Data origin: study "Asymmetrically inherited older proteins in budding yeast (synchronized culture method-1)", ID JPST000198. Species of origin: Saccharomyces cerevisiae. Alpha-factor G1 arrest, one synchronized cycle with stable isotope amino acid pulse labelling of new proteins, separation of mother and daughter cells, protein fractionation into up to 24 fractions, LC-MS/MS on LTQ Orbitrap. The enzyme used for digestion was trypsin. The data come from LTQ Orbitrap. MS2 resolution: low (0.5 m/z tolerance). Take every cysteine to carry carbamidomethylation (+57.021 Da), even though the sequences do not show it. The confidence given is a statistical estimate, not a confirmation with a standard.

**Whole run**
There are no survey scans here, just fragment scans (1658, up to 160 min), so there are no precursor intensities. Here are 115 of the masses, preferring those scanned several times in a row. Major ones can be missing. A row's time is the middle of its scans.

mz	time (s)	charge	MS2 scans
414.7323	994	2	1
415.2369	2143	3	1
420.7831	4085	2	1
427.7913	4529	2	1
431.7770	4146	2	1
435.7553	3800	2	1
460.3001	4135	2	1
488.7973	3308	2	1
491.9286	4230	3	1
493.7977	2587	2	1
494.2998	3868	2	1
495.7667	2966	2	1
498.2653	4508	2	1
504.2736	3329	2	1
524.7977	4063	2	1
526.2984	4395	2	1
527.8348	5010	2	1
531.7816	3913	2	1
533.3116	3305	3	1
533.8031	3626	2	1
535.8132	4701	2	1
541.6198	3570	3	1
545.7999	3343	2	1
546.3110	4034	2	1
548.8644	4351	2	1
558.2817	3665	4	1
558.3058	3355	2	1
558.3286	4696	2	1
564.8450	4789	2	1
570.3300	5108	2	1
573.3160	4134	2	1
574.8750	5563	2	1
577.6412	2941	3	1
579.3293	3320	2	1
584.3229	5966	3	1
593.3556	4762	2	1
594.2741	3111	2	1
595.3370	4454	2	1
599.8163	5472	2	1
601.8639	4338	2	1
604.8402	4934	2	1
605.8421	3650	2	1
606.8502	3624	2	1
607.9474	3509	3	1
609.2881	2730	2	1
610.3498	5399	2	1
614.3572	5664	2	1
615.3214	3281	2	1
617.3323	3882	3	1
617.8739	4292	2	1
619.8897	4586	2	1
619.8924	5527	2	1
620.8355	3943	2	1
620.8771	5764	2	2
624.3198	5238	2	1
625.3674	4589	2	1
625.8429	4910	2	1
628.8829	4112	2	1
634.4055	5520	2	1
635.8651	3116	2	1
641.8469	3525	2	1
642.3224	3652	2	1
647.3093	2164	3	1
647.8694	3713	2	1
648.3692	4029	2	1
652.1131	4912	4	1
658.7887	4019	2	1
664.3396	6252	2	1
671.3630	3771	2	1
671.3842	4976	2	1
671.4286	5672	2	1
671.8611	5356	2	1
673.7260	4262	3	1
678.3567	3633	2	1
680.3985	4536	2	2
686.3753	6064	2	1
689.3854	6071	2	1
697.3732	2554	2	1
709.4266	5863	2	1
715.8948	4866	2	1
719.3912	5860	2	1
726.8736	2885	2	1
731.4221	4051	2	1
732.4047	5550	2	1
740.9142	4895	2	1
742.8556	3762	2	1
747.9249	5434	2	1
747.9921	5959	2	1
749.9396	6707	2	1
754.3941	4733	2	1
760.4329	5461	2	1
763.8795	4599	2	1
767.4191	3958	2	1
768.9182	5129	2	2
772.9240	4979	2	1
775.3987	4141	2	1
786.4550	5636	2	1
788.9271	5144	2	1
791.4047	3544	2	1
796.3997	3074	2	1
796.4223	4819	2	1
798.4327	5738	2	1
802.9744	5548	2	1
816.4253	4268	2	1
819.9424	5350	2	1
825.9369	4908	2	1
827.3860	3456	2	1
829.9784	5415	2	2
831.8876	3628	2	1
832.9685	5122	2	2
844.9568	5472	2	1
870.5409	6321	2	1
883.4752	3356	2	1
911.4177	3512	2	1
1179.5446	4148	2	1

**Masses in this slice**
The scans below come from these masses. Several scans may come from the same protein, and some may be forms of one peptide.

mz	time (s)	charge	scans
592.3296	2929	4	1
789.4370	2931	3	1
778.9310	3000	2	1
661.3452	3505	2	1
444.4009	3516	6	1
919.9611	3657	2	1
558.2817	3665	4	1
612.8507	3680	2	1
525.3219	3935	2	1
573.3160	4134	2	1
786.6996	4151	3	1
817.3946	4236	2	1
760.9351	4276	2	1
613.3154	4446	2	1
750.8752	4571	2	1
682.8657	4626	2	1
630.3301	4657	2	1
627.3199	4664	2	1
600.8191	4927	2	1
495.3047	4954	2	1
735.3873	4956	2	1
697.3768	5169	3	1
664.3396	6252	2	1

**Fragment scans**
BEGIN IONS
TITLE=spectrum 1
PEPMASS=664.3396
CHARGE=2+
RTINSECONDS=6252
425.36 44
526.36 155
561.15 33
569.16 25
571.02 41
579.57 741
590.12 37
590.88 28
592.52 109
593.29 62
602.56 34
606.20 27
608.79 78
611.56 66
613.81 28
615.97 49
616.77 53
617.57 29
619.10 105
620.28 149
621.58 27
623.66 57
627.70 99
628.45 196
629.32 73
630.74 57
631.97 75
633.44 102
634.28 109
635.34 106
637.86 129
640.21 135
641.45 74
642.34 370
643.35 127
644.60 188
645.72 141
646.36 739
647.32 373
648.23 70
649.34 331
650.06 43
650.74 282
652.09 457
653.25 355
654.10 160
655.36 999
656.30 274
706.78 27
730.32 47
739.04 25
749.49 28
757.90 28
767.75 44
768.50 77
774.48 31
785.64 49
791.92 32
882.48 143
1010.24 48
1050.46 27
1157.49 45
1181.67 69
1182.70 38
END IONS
Sequence: GIFQNIETFMK (high)
Annotation: y3 = 425.36; y4 = 526.36; y6 = 768.50; y7 = 882.48; y9 = 1157.49; y9 2+ = 579.57; b9 = 1050.46; b10 = 1181.67; a7 = 774.48; b10 iso1 = 1182.70

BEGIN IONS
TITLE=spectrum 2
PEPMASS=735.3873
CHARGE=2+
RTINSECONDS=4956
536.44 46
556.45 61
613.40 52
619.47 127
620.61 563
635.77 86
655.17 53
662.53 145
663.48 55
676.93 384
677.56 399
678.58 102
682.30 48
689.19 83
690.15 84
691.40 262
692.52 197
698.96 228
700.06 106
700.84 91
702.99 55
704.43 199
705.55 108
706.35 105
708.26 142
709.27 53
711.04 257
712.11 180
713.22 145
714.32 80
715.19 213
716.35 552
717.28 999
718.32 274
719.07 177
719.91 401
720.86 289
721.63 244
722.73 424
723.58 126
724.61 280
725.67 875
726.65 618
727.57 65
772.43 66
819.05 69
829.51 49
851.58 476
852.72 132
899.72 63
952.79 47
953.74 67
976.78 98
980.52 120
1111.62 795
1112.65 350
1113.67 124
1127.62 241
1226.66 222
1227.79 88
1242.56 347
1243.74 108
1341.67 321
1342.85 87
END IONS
Sequence: KVDFEPIFSYPK (high)
Annotation: y7 = 851.58; y8 = 980.52; y9 = 1127.62; y10 = 1242.56; y11 = 1341.67; b5 = 619.47; b6 = 716.35; b7 = 829.51; b10 = 1226.66; b11 2+ or y11-H2O 2+ = 662.53; y7 iso1 = 852.72; b10 iso1 = 1227.79; y10 iso1 = 1243.74; y11 iso1 = 1342.85

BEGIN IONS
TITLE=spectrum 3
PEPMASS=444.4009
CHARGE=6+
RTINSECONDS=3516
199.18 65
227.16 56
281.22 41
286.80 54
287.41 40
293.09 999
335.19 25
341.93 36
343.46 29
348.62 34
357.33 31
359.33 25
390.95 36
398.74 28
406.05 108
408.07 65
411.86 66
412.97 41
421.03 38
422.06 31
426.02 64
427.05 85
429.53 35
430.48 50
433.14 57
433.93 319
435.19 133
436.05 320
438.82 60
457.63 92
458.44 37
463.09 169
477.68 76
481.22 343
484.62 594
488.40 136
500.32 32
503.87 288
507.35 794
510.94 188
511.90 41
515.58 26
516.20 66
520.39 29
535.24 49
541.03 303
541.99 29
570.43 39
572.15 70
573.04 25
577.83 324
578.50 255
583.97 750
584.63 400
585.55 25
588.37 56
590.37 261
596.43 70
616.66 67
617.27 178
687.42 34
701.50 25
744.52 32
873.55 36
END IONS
Sequence: ILKDDQTVESYHIQDGHSVHLVK (fairly high)
Annotation: y3 = 359.33; y11 2+ = 617.27; y14 3+ = 541.03; y15 3+ = 583.97; b2 = 227.16; b5 2+ = 293.09; y5-NH3 = 578.50; a2 = 199.18; y12 3+ or b8 2+ = 457.63

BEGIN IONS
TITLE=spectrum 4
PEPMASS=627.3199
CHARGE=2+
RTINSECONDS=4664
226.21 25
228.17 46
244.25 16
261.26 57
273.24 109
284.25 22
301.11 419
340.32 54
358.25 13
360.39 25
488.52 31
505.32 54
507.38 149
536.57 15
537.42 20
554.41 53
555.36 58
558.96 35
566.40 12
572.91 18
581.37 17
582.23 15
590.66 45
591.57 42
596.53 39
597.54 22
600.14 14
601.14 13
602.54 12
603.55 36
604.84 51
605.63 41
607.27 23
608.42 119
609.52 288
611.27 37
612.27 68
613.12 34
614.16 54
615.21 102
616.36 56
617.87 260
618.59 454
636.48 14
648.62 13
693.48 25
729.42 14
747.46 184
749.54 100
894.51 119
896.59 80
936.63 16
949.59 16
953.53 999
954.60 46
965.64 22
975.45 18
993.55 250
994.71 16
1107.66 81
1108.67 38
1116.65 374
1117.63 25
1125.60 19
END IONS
Sequence: HYGFLEFVNK (high)
Annotation: y2 = 261.26; y3 = 360.39; y4 = 507.38; y6 = 749.54; y7 = 896.59; y8 = 953.53; y9 = 1116.65; y9 2+ = 558.96; b2 = 301.11; b3 = 358.25; b4 = 505.32; b6 = 747.46; b7 = 894.51; b8 = 993.55; b9 = 1107.66; b3-H2O = 340.32; b6-H2O = 729.42; a2 = 273.24; a8 = 965.64; precursor-H2O 2+ = 618.59; y8 iso1 = 954.60; b8 iso1 = 994.71; b9 iso1 = 1108.67; y9 iso1 = 1117.63

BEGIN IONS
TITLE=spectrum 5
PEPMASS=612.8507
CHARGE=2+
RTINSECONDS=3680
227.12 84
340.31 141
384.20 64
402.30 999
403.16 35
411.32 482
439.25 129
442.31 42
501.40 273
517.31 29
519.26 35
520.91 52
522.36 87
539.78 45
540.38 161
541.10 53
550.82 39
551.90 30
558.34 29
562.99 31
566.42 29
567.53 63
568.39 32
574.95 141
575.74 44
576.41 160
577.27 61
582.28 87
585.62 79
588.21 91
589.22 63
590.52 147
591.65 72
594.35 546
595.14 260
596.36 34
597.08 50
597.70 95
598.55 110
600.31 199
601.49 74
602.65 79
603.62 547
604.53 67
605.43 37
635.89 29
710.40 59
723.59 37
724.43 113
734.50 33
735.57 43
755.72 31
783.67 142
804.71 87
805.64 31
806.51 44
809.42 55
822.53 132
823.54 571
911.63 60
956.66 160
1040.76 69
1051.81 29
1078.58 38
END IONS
Sequence: unidentified

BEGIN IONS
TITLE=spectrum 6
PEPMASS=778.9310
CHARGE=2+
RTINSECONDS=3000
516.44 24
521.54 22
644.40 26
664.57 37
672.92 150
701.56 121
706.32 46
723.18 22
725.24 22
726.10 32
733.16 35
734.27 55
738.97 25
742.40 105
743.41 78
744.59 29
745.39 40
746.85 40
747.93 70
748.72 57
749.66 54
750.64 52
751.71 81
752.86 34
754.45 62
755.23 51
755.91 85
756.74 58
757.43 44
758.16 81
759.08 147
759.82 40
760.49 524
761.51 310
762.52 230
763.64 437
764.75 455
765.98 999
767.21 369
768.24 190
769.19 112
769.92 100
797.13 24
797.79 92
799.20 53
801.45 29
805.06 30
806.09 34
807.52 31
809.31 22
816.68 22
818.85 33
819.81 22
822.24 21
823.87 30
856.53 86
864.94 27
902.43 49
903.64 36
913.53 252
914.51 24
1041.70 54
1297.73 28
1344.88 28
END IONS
Sequence: VISTDKPDSPTGVIK (fairly high)
Annotation: y7 = 701.56; y9 = 913.53; y10 = 1041.70; y13 = 1344.88; y13 2+ = 672.92; b5 = 516.44; b6 = 644.40; b8 = 856.53; b13 = 1297.73; precursor-H2O 2+ = 769.92; y9 iso1 = 914.51

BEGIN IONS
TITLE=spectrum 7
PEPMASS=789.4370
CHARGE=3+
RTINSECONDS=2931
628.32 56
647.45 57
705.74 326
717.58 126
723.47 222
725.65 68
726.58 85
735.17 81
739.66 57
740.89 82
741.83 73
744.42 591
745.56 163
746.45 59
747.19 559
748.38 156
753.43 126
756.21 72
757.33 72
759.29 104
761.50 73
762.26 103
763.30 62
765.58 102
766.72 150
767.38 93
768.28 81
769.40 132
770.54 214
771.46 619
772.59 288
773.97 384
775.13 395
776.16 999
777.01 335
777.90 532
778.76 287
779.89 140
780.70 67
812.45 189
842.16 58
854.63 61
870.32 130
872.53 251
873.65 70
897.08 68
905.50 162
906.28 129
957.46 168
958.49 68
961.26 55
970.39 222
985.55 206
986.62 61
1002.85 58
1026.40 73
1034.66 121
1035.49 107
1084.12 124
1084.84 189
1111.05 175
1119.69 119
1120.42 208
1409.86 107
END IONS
Sequence: KAVEEANSKPVEVIKPNGLSEK (high)
Annotation: y6 = 647.45; y7 = 744.42; y8 = 872.53; y9 = 985.55; y13 = 1409.86; y13 2+ = 705.74; y14 2+ = 769.40; y16 2+ = 870.32; y17 2+ = 905.50; y18 2+ = 970.39; y19 2+ = 1034.66; y20 2+ = 1084.12; y21 2+ = 1119.69; b6 = 628.32; b9 = 957.46; b19 2+ = 1002.85; b8-NH3 or b15 2+ = 812.45; y7 iso1 = 745.56; y8 iso1 = 873.65; b9 iso1 = 958.49; y9 iso1 = 986.62

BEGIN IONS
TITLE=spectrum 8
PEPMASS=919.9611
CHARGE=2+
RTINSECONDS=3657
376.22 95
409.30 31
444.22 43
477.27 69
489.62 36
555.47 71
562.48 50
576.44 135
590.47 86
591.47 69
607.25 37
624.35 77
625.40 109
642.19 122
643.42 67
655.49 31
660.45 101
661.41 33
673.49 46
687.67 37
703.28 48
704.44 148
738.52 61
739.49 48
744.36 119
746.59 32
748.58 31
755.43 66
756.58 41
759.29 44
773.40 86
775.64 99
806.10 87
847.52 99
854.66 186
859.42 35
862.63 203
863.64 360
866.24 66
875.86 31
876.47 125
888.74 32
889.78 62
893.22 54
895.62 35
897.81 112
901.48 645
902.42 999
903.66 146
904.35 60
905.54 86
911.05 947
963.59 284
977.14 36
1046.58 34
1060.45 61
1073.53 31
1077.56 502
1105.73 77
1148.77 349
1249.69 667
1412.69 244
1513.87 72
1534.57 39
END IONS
Sequence: IPDTYTANTSAQSIASAK (high)
Annotation: y4 = 376.22; y6 = 576.44; y7 = 704.44; y8 = 775.64; y9 = 862.63; y10 = 963.59; y11 = 1077.56; y12 = 1148.77; y13 = 1249.69; y13 2+ = 625.40; y14 = 1412.69; y15 = 1513.87; y17 2+ = 863.64; b5 = 590.47; b8 = 876.47; y16-H2O 2+ = 806.10; y17-H2O 2+ = 854.66; b4-H2O = 409.30; b6-H2O = 673.49; b7-H2O = 744.36; b8-NH3 = 859.42; b10-H2O = 1046.58; a5 = 562.48; precursor-H2O 2+ = 911.05

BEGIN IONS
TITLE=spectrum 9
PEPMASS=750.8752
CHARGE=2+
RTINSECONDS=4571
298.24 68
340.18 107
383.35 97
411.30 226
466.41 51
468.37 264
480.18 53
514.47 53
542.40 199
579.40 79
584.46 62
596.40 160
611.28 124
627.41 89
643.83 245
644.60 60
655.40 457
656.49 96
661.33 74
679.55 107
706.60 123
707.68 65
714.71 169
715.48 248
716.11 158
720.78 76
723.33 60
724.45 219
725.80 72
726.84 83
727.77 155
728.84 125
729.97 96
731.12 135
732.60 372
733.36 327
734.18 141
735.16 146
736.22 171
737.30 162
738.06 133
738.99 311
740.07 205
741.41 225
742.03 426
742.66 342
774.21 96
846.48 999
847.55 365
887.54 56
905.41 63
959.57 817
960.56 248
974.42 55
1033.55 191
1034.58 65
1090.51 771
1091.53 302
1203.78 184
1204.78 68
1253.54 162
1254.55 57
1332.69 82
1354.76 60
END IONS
Sequence: APEIMLSYQGYTK (high)
Annotation: y4 = 468.37; y5 = 596.40; y7 = 846.48; y8 = 959.57; y8 2+ = 480.18; y9 = 1090.51; y10 = 1203.78; y11 = 1332.69; y12 2+ = 715.48; b3 = 298.24; b5 = 542.40; b6 = 655.40; b8 = 905.41; b9 = 1033.55; b11 = 1253.54; b12 = 1354.76; y5-NH3 = 579.40; y6-H2O = 741.41; y12-H2O 2+ = 706.60; b7-H2O = 724.45; b8-H2O = 887.54; a4 = 383.35; a5 = 514.47; a6 = 627.41; y3 or b4 = 411.30; precursor-H2O 2+ = 742.03; b6 iso1 = 656.49; y7 iso1 = 847.55; y8 iso1 = 960.56; b9 iso1 = 1034.58; y9 iso1 = 1091.53; y10 iso1 = 1204.78; b11 iso1 = 1254.55

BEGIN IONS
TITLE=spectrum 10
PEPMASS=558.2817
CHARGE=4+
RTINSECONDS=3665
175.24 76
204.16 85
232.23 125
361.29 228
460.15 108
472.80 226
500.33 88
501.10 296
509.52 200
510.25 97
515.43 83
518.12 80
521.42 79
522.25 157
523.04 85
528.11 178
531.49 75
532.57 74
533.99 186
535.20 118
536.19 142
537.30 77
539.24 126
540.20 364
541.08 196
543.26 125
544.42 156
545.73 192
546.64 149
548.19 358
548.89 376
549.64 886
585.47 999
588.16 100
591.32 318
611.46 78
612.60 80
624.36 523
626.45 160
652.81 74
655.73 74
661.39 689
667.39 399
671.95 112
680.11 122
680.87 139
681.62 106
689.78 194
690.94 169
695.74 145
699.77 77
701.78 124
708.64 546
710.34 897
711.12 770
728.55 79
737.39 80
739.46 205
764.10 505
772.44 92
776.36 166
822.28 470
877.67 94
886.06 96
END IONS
Sequence: CAEVQVQGPHGQSIIDHLNK (high)
Annotation: y5 = 626.45; y6 = 739.46; y12 2+ = 680.11; y13 2+ = 708.64; y13 3+ = 472.80; y14 2+ = 772.44; y14 3+ = 515.43; y15 2+ = 822.28; y16 2+ = 886.06; y16 3+ = 591.32; y17 3+ = 624.36; y18 3+ = 667.39; b2 = 232.23; b4 = 460.15; b5 = 588.16; b13 2+ = 689.78; b14-H2O 2+ = 737.39; a2 = 204.16

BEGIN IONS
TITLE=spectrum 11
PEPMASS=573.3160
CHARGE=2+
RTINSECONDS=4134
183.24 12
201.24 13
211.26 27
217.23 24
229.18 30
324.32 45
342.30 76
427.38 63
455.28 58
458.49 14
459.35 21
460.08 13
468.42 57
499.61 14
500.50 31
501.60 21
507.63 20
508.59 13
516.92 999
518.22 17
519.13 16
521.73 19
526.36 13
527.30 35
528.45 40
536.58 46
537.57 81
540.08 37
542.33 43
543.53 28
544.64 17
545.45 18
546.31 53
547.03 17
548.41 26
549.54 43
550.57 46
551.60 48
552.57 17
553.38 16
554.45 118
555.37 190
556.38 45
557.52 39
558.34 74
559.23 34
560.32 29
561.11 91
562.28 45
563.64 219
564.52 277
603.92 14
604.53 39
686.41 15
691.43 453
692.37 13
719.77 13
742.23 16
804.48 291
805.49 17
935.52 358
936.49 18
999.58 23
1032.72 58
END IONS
Sequence: LPMISNTLEK (high)
Annotation: y6 = 691.43; y7 = 804.48; y8 = 935.52; y8 2+ = 468.42; y9 2+ = 516.92; b2 = 211.26; b3 = 342.30; b4 = 455.28; b5 = 542.33; b9 = 999.58; b3-H2O = 324.32; a4 = 427.38; precursor-H2O 2+ = 564.52; y6 iso1 = 692.37; y7 iso1 = 805.49; y8 iso1 = 936.49

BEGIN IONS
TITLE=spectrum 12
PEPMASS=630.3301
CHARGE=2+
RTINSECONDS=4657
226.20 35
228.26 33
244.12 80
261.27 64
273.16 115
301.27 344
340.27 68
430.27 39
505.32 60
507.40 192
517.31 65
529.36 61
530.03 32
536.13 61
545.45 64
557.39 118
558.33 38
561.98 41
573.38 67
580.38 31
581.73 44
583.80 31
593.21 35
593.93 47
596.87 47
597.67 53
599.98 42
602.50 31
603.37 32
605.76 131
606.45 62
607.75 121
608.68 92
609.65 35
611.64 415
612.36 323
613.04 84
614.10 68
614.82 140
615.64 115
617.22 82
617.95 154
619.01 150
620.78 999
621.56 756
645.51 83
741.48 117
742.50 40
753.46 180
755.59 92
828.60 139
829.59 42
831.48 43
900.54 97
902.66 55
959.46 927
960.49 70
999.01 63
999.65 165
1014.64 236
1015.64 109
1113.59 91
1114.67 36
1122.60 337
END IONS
Relative to scan 4, this peptide measures about 6.02 Da heavier. The peaks in common include scan 4's b2 and b4. Shifted by that mass, divided by the ion's charge: that scan's y6 to 755.59, y7 to 902.66, y8 to 959.46, y9 to 1122.60, y9 2+ to 561.98.
Sequence: HYGFLEFVNK[Label:13C(6)] (fairly high)
Annotation: y6 = 755.59; y7 = 902.66; y8 = 959.46; y9 = 1122.60; y9 2+ = 561.98; b2 = 301.27; b4 = 505.32; b3-H2O = 340.27; a2 = 273.16; y8 iso1 = 960.49

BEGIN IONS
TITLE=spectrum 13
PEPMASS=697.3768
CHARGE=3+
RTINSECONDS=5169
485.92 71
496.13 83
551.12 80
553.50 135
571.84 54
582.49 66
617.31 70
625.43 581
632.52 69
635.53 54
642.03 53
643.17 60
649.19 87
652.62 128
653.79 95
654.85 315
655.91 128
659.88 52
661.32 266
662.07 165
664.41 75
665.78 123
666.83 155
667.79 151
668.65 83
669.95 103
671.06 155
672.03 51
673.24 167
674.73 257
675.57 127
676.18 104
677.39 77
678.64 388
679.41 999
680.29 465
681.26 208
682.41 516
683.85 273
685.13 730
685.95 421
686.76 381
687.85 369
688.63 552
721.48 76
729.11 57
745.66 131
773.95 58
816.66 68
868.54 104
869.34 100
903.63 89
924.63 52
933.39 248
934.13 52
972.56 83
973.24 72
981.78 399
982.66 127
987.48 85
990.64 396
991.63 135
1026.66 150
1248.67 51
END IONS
Sequence: KPEGAVYNQISSALEDLKK (fairly high)
Annotation: y5 = 632.52; y7 = 816.66; y8 = 903.63; y9 = 990.64; y9 2+ = 496.13; y16 2+ = 868.54; y17 2+ = 933.39; y18 2+ = 981.78; y18 3+ = 654.85; b6 = 582.49; b9 = 987.48; b10 2+ = 551.12; y12 2+ or b13 2+ = 673.24; y9 iso1 = 991.63

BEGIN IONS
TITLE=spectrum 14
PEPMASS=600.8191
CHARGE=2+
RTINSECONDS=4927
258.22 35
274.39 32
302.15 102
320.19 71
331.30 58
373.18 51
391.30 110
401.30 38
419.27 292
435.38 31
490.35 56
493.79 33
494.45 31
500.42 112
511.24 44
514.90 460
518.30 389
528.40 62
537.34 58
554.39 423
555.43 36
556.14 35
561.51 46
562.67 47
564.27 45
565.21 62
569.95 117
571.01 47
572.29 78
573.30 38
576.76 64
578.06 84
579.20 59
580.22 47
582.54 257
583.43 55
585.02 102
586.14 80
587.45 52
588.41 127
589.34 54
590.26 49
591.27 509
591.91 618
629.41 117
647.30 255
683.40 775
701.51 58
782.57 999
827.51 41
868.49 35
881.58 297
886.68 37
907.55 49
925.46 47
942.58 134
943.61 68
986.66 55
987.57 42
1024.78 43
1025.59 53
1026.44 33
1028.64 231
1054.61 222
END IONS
Sequence: ATFVVEPYFK (high)
Annotation: y4 = 554.39; y5 = 683.40; y6 = 782.57; y7 = 881.58; y8 = 1028.64; y8 2+ = 514.90; b3 = 320.19; b4 = 419.27; b5 = 518.30; b6 = 647.30; b8 = 907.55; b9 = 1054.61; y4-NH3 = 537.34; b3-H2O = 302.15; b4-H2O = 401.30; b5-H2O = 500.42; b6-H2O = 629.41; a4 = 391.30; a5 = 490.35; precursor-H2O 2+ = 591.91; y4 iso1 = 555.43

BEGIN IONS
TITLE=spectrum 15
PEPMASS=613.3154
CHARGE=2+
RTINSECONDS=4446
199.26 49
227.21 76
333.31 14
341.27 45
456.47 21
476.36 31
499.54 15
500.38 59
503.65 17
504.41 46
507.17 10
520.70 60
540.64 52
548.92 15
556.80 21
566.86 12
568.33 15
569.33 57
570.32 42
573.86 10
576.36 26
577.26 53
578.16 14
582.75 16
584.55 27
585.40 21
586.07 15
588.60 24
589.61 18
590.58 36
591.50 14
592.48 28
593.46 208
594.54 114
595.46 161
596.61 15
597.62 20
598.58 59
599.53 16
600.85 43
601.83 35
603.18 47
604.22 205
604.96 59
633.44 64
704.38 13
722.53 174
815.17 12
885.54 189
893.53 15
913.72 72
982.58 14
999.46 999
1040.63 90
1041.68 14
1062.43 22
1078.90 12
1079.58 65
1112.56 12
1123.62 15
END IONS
Sequence: IINYEPYWK (high)
Annotation: y2 = 333.31; y4 = 593.46; y5 = 722.53; y6 = 885.54; y7 = 999.46; y7 2+ = 500.38; y8 2+ = 556.80; b2 = 227.21; b3 = 341.27; b4 = 504.41; b5 = 633.44; b7 = 893.53; b8 = 1079.58; y4-NH3 = 576.36; a2 = 199.26; a4 = 476.36; precursor-H2O 2+ = 604.22

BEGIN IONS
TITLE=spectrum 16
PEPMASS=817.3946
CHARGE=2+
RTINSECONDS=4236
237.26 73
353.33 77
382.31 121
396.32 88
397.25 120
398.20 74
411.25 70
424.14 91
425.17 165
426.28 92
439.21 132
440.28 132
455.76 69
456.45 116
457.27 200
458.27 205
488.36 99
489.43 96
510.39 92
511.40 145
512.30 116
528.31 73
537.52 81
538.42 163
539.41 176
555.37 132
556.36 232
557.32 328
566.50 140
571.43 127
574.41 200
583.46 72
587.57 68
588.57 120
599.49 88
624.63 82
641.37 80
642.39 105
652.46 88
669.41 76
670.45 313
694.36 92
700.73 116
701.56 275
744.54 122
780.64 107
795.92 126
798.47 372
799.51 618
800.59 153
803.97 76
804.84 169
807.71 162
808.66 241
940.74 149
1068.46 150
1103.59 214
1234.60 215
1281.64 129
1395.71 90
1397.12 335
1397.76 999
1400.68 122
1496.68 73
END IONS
Sequence: HVYMYCVDNVLSK[Label:13C(6)] (high)
Annotation: y3 = 353.33; y5 = 566.50; y7 = 780.64; y9 = 1103.59; y10 = 1234.60; y11 = 1397.76; y12 = 1496.68; b2 = 237.26; b5 = 694.36; b8 = 1068.46; b10 = 1281.64; b10 2+ = 641.37; b3-H2O = 382.31; precursor-H2O 2+ = 808.66

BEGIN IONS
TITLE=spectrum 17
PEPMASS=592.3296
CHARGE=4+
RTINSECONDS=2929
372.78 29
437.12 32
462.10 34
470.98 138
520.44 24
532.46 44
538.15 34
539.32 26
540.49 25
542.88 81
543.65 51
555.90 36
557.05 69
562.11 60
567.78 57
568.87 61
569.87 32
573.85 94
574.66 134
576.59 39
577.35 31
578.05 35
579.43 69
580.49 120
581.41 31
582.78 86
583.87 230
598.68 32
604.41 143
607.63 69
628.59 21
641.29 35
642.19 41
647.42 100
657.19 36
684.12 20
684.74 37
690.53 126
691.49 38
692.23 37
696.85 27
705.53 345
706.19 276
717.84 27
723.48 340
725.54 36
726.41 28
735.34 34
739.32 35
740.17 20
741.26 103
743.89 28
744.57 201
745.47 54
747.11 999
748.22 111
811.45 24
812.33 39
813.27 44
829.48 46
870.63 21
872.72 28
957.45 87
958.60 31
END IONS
Same neutral mass as scan 7, at another charge and at about the same time. Recurring here: scan 7's b9, y6, y7 and y13 2+.
Sequence: KAVEEANSKPVEVIKPNGLSEK (high)
Annotation: y6 = 647.42; y7 = 744.57; y10 2+ = 542.88; y13 2+ = 705.53; y16 3+ = 580.49; y17 3+ = 604.41; y20 3+ = 723.48; y21 3+ = 747.11; b8 = 829.48; b9 = 957.45; y7 iso1 = 745.47; b9 iso1 = 958.60

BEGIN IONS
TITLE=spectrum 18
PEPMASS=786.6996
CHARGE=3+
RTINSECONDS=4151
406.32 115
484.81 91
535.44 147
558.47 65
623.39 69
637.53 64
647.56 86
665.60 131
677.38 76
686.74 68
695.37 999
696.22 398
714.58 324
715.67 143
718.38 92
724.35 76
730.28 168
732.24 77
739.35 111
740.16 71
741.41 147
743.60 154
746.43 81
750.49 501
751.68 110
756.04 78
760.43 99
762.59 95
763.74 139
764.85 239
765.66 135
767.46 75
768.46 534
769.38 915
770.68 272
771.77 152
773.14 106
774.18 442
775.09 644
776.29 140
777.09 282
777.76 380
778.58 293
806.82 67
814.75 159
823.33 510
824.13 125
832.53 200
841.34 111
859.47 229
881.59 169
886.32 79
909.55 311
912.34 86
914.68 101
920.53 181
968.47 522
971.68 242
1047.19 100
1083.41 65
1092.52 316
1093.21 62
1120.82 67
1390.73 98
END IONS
Sequence: AVFVNGGTISSNSGVSSVCECAR (fairly high)
Annotation: y3 = 406.32; y4 = 535.44; y5 = 695.37; y7 = 881.59; y8 = 968.47; y8 2+ = 484.81; y14 2+ = 750.49; y15 2+ = 806.82; y17 2+ = 886.32; y18 2+ = 914.68; y19 2+ = 971.68; b8 = 746.43; b9 = 859.47; b15 = 1390.73; b16 2+ = 739.35; b18 2+ = 832.53; b22 2+ = 1092.52; y5-H2O = 677.38; y14-H2O 2+ = 741.41; b14-H2O 2+ = 637.53; b17-H2O 2+ = 774.18

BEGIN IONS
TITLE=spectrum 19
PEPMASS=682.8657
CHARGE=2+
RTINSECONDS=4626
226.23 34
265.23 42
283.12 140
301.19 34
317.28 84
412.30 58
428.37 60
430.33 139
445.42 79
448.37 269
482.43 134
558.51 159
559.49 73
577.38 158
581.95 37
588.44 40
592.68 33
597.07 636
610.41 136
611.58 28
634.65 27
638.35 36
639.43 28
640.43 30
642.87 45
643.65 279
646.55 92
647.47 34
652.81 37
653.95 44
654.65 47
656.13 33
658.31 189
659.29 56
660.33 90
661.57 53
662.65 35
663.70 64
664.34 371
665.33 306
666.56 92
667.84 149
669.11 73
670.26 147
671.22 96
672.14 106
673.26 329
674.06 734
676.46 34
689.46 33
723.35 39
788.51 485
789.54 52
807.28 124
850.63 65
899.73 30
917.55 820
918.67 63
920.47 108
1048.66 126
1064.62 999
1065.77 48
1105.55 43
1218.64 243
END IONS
Sequence: GDKFEVMLQGIK (high)
Annotation: y3 = 317.28; y4 = 445.42; y5 = 558.51; y6 = 689.46; y7 = 788.51; y8 = 917.55; y9 = 1064.62; y10 2+ = 597.07; b3 = 301.19; b4 = 448.37; b5 = 577.38; b6 = 676.46; b7 = 807.28; b8 = 920.47; b9 = 1048.66; b10 = 1105.55; b11 = 1218.64; y4-NH3 = 428.37; b3-H2O = 283.12; b4-H2O = 430.33; b6-H2O = 658.31; precursor-H2O 2+ = 674.06; y5 iso1 = 559.49; y7 iso1 = 789.54; y8 iso1 = 918.67; y9 iso1 = 1065.77

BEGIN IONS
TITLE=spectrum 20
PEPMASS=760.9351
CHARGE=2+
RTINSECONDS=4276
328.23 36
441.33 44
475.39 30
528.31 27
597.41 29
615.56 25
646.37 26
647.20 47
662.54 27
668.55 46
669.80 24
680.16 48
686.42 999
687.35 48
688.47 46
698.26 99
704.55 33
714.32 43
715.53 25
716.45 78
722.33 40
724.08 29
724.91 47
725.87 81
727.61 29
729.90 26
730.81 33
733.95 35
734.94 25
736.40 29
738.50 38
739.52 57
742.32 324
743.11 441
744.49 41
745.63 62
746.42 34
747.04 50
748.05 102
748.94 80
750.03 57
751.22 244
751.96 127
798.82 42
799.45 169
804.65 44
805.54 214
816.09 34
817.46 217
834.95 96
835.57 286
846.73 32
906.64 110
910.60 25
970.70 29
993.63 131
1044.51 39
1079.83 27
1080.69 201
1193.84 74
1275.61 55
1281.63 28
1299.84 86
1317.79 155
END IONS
Sequence: VEVISSTLPNTGIGK[Label:13C(6)] (medium)
Annotation: y8 = 805.54; y9 = 906.64; y10 = 993.63; y11 = 1080.69; y12 = 1193.84; b3 = 328.23; b4 = 441.33; b5 = 528.31; b7 = 716.45; precursor-H2O 2+ = 751.96

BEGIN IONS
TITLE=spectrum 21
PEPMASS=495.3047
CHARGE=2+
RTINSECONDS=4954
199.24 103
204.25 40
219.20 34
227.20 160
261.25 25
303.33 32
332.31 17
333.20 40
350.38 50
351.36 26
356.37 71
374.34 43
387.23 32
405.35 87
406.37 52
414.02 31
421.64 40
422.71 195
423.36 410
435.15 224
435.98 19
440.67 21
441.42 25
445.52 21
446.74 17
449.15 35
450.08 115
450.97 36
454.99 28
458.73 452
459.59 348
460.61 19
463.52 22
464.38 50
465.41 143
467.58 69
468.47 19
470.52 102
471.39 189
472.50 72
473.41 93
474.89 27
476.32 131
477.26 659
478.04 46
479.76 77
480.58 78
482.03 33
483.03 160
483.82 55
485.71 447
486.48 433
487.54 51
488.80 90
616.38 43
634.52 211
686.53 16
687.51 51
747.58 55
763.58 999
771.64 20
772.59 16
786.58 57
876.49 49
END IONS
Sequence: ILEFIAVGK (high)
Annotation: y2 = 204.25; y3 = 303.33; y4 = 374.34; y6 = 634.52; y7 = 763.58; y8 = 876.49; b2 = 227.20; b3 = 356.37; b5 = 616.38; b6 = 687.51; b7 = 786.58; y5-NH3 = 470.52; a2 = 199.24

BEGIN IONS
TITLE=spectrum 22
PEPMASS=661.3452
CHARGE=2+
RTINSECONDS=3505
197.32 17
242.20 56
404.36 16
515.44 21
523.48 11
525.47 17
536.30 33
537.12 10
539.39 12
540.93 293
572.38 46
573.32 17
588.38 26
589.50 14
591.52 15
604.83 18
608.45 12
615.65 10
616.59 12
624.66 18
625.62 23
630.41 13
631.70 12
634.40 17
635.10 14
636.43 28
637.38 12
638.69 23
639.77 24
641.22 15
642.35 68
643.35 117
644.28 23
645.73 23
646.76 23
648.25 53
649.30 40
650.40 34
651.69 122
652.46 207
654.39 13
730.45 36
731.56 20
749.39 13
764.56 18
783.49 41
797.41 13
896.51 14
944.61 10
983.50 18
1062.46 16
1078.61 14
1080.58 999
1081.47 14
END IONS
Sequence: LKPSIEEFCAK (high)
Annotation: y6 = 783.49; y9 = 1080.58; y9 2+ = 540.93; b2 = 242.20; b10 2+ = 588.38; y5-H2O = 636.43; precursor-H2O 2+ = 652.46; y9 iso1 = 1081.47

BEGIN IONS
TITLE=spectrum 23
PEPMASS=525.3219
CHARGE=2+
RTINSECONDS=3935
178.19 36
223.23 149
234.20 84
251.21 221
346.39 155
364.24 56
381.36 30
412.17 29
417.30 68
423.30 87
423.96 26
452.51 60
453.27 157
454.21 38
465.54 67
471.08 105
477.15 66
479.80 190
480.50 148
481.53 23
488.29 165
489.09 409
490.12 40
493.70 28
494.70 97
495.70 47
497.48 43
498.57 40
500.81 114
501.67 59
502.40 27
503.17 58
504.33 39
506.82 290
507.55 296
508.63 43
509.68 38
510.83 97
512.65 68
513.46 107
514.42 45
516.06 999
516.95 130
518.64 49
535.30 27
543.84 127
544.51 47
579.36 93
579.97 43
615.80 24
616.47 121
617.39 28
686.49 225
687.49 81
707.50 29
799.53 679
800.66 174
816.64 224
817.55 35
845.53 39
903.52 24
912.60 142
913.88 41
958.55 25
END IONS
Sequence: HILPLLESK (high)
Annotation: y2 = 234.20; y6 = 686.49; y7 = 799.53; y8 = 912.60; b2 = 251.21; b3 = 364.24; b7 = 816.64; b8 = 903.52; a2 = 223.23; precursor-H2O 2+ = 516.06; y7 iso1 = 800.66; b7 iso1 = 817.55

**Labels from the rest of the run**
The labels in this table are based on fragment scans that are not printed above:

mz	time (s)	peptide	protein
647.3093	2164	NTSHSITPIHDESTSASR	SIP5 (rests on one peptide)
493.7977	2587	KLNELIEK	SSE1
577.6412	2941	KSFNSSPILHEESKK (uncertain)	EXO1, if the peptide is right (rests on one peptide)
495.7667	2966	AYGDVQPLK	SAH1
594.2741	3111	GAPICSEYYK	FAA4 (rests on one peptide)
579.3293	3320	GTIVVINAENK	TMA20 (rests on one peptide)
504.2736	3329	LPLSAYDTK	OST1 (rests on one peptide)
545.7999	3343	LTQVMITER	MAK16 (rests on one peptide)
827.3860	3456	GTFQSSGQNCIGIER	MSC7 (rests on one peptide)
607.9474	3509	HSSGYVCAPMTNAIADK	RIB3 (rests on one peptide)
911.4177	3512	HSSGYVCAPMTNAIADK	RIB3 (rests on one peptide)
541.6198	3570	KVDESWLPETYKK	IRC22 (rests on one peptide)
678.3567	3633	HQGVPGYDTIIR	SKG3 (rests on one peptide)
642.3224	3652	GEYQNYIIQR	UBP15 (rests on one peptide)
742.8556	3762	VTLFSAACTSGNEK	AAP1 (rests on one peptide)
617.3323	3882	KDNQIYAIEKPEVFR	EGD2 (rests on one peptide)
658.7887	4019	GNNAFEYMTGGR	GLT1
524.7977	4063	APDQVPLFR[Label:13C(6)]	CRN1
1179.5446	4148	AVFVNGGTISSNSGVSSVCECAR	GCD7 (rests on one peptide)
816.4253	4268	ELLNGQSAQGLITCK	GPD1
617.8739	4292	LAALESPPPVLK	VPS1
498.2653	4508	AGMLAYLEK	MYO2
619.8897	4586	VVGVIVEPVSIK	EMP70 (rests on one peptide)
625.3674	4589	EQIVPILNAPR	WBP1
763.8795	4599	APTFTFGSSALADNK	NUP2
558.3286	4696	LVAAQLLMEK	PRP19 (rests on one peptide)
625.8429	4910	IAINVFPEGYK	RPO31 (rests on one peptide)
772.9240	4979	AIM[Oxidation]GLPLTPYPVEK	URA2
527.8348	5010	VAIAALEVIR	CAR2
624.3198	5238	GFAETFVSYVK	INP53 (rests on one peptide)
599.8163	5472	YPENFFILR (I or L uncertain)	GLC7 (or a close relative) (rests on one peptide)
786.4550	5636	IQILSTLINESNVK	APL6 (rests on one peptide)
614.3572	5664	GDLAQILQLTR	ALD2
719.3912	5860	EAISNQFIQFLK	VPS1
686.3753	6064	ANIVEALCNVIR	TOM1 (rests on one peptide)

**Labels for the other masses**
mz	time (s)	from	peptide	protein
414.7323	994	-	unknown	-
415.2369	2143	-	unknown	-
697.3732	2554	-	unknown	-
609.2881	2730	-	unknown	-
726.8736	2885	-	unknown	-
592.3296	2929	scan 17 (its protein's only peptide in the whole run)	KAVEEANSKPVEVIKPNGLSEK	SPF1 (rests on one peptide)
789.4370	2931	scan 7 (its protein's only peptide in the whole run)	KAVEEANSKPVEVIKPNGLSEK	SPF1 (rests on one peptide)
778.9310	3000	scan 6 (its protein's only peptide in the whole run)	VISTDKPDSPTGVIK	SAP190 (rests on one peptide)
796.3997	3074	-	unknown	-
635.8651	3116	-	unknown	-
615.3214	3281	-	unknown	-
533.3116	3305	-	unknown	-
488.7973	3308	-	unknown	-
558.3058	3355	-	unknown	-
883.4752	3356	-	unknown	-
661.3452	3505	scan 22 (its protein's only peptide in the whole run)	LKPSIEEFCAK	NBR9 (rests on one peptide)
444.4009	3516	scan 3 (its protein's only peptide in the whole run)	ILKDDQTVESYHIQDGHSVHLVK	DSK2 (rests on one peptide)
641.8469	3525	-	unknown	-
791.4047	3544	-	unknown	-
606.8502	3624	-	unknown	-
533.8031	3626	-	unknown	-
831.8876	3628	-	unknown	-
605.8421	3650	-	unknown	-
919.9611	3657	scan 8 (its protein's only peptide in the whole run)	IPDTYTANTSAQSIASAK	NUP60 (rests on one peptide)
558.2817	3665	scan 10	CAEVQVQGPHGQSIIDHLNK	TMA64
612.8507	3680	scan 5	unknown	-
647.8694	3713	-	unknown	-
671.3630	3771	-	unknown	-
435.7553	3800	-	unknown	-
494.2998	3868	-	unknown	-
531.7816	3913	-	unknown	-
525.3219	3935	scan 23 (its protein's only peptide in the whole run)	HILPLLESK	CAK1 (rests on one peptide)
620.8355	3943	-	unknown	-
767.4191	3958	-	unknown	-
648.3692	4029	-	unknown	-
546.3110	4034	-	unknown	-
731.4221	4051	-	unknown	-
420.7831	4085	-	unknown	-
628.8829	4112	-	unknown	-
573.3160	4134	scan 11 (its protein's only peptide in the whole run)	LPMISNTLEK	APL2 (rests on one peptide)
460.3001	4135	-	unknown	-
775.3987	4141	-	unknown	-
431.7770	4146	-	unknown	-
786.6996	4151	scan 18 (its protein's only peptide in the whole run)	AVFVNGGTISSNSGVSSVCECAR	GCD7 (rests on one peptide)
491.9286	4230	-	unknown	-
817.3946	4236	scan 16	HVYMYCVDNVLSK[Label:13C(6)]	QRI1
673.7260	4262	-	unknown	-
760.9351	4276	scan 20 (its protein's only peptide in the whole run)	VEVISSTLPNTGIGK[Label:13C(6)] (uncertain)	SFB2, if the peptide is right (rests on one peptide)
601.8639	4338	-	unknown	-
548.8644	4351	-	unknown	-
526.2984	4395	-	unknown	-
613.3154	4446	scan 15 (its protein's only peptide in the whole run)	IINYEPYWK	PHO81 (rests on one peptide)
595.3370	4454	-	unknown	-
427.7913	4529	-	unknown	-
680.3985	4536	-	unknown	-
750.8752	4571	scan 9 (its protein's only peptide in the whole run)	APEIMLSYQGYTK	SLT2 (rests on one peptide)
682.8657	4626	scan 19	GDKFEVMLQGIK	PRO2
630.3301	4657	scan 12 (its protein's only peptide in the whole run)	HYGFLEFVNK[Label:13C(6)]	NOP15 (rests on one peptide)
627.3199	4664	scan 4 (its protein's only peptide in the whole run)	HYGFLEFVNK	NOP15 (rests on one peptide)
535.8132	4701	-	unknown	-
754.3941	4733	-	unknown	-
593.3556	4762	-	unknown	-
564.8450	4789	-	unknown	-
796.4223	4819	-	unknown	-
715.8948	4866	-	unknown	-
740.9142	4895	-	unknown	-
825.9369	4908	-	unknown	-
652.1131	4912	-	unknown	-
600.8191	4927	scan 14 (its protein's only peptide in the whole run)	ATFVVEPYFK	CRG1 (rests on one peptide)
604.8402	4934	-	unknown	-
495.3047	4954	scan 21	ILEFIAVGK	PIM1
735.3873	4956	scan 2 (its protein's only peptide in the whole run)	KVDFEPIFSYPK	NPY1 (rests on one peptide)
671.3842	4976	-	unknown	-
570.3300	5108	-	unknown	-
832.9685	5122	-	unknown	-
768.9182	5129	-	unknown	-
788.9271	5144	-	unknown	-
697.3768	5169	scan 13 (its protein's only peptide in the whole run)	KPEGAVYNQISSALEDLKK	SYH1 (rests on one peptide)
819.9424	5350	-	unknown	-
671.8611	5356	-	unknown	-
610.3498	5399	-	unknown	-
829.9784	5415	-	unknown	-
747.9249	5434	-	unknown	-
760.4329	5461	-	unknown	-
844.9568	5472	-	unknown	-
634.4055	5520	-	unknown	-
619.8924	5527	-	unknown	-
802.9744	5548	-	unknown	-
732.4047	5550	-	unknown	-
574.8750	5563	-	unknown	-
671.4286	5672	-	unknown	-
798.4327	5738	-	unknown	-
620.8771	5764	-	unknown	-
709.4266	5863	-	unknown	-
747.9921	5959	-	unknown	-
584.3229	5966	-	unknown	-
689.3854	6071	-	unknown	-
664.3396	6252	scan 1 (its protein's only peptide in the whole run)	GIFQNIETFMK	MDR1 (rests on one peptide)
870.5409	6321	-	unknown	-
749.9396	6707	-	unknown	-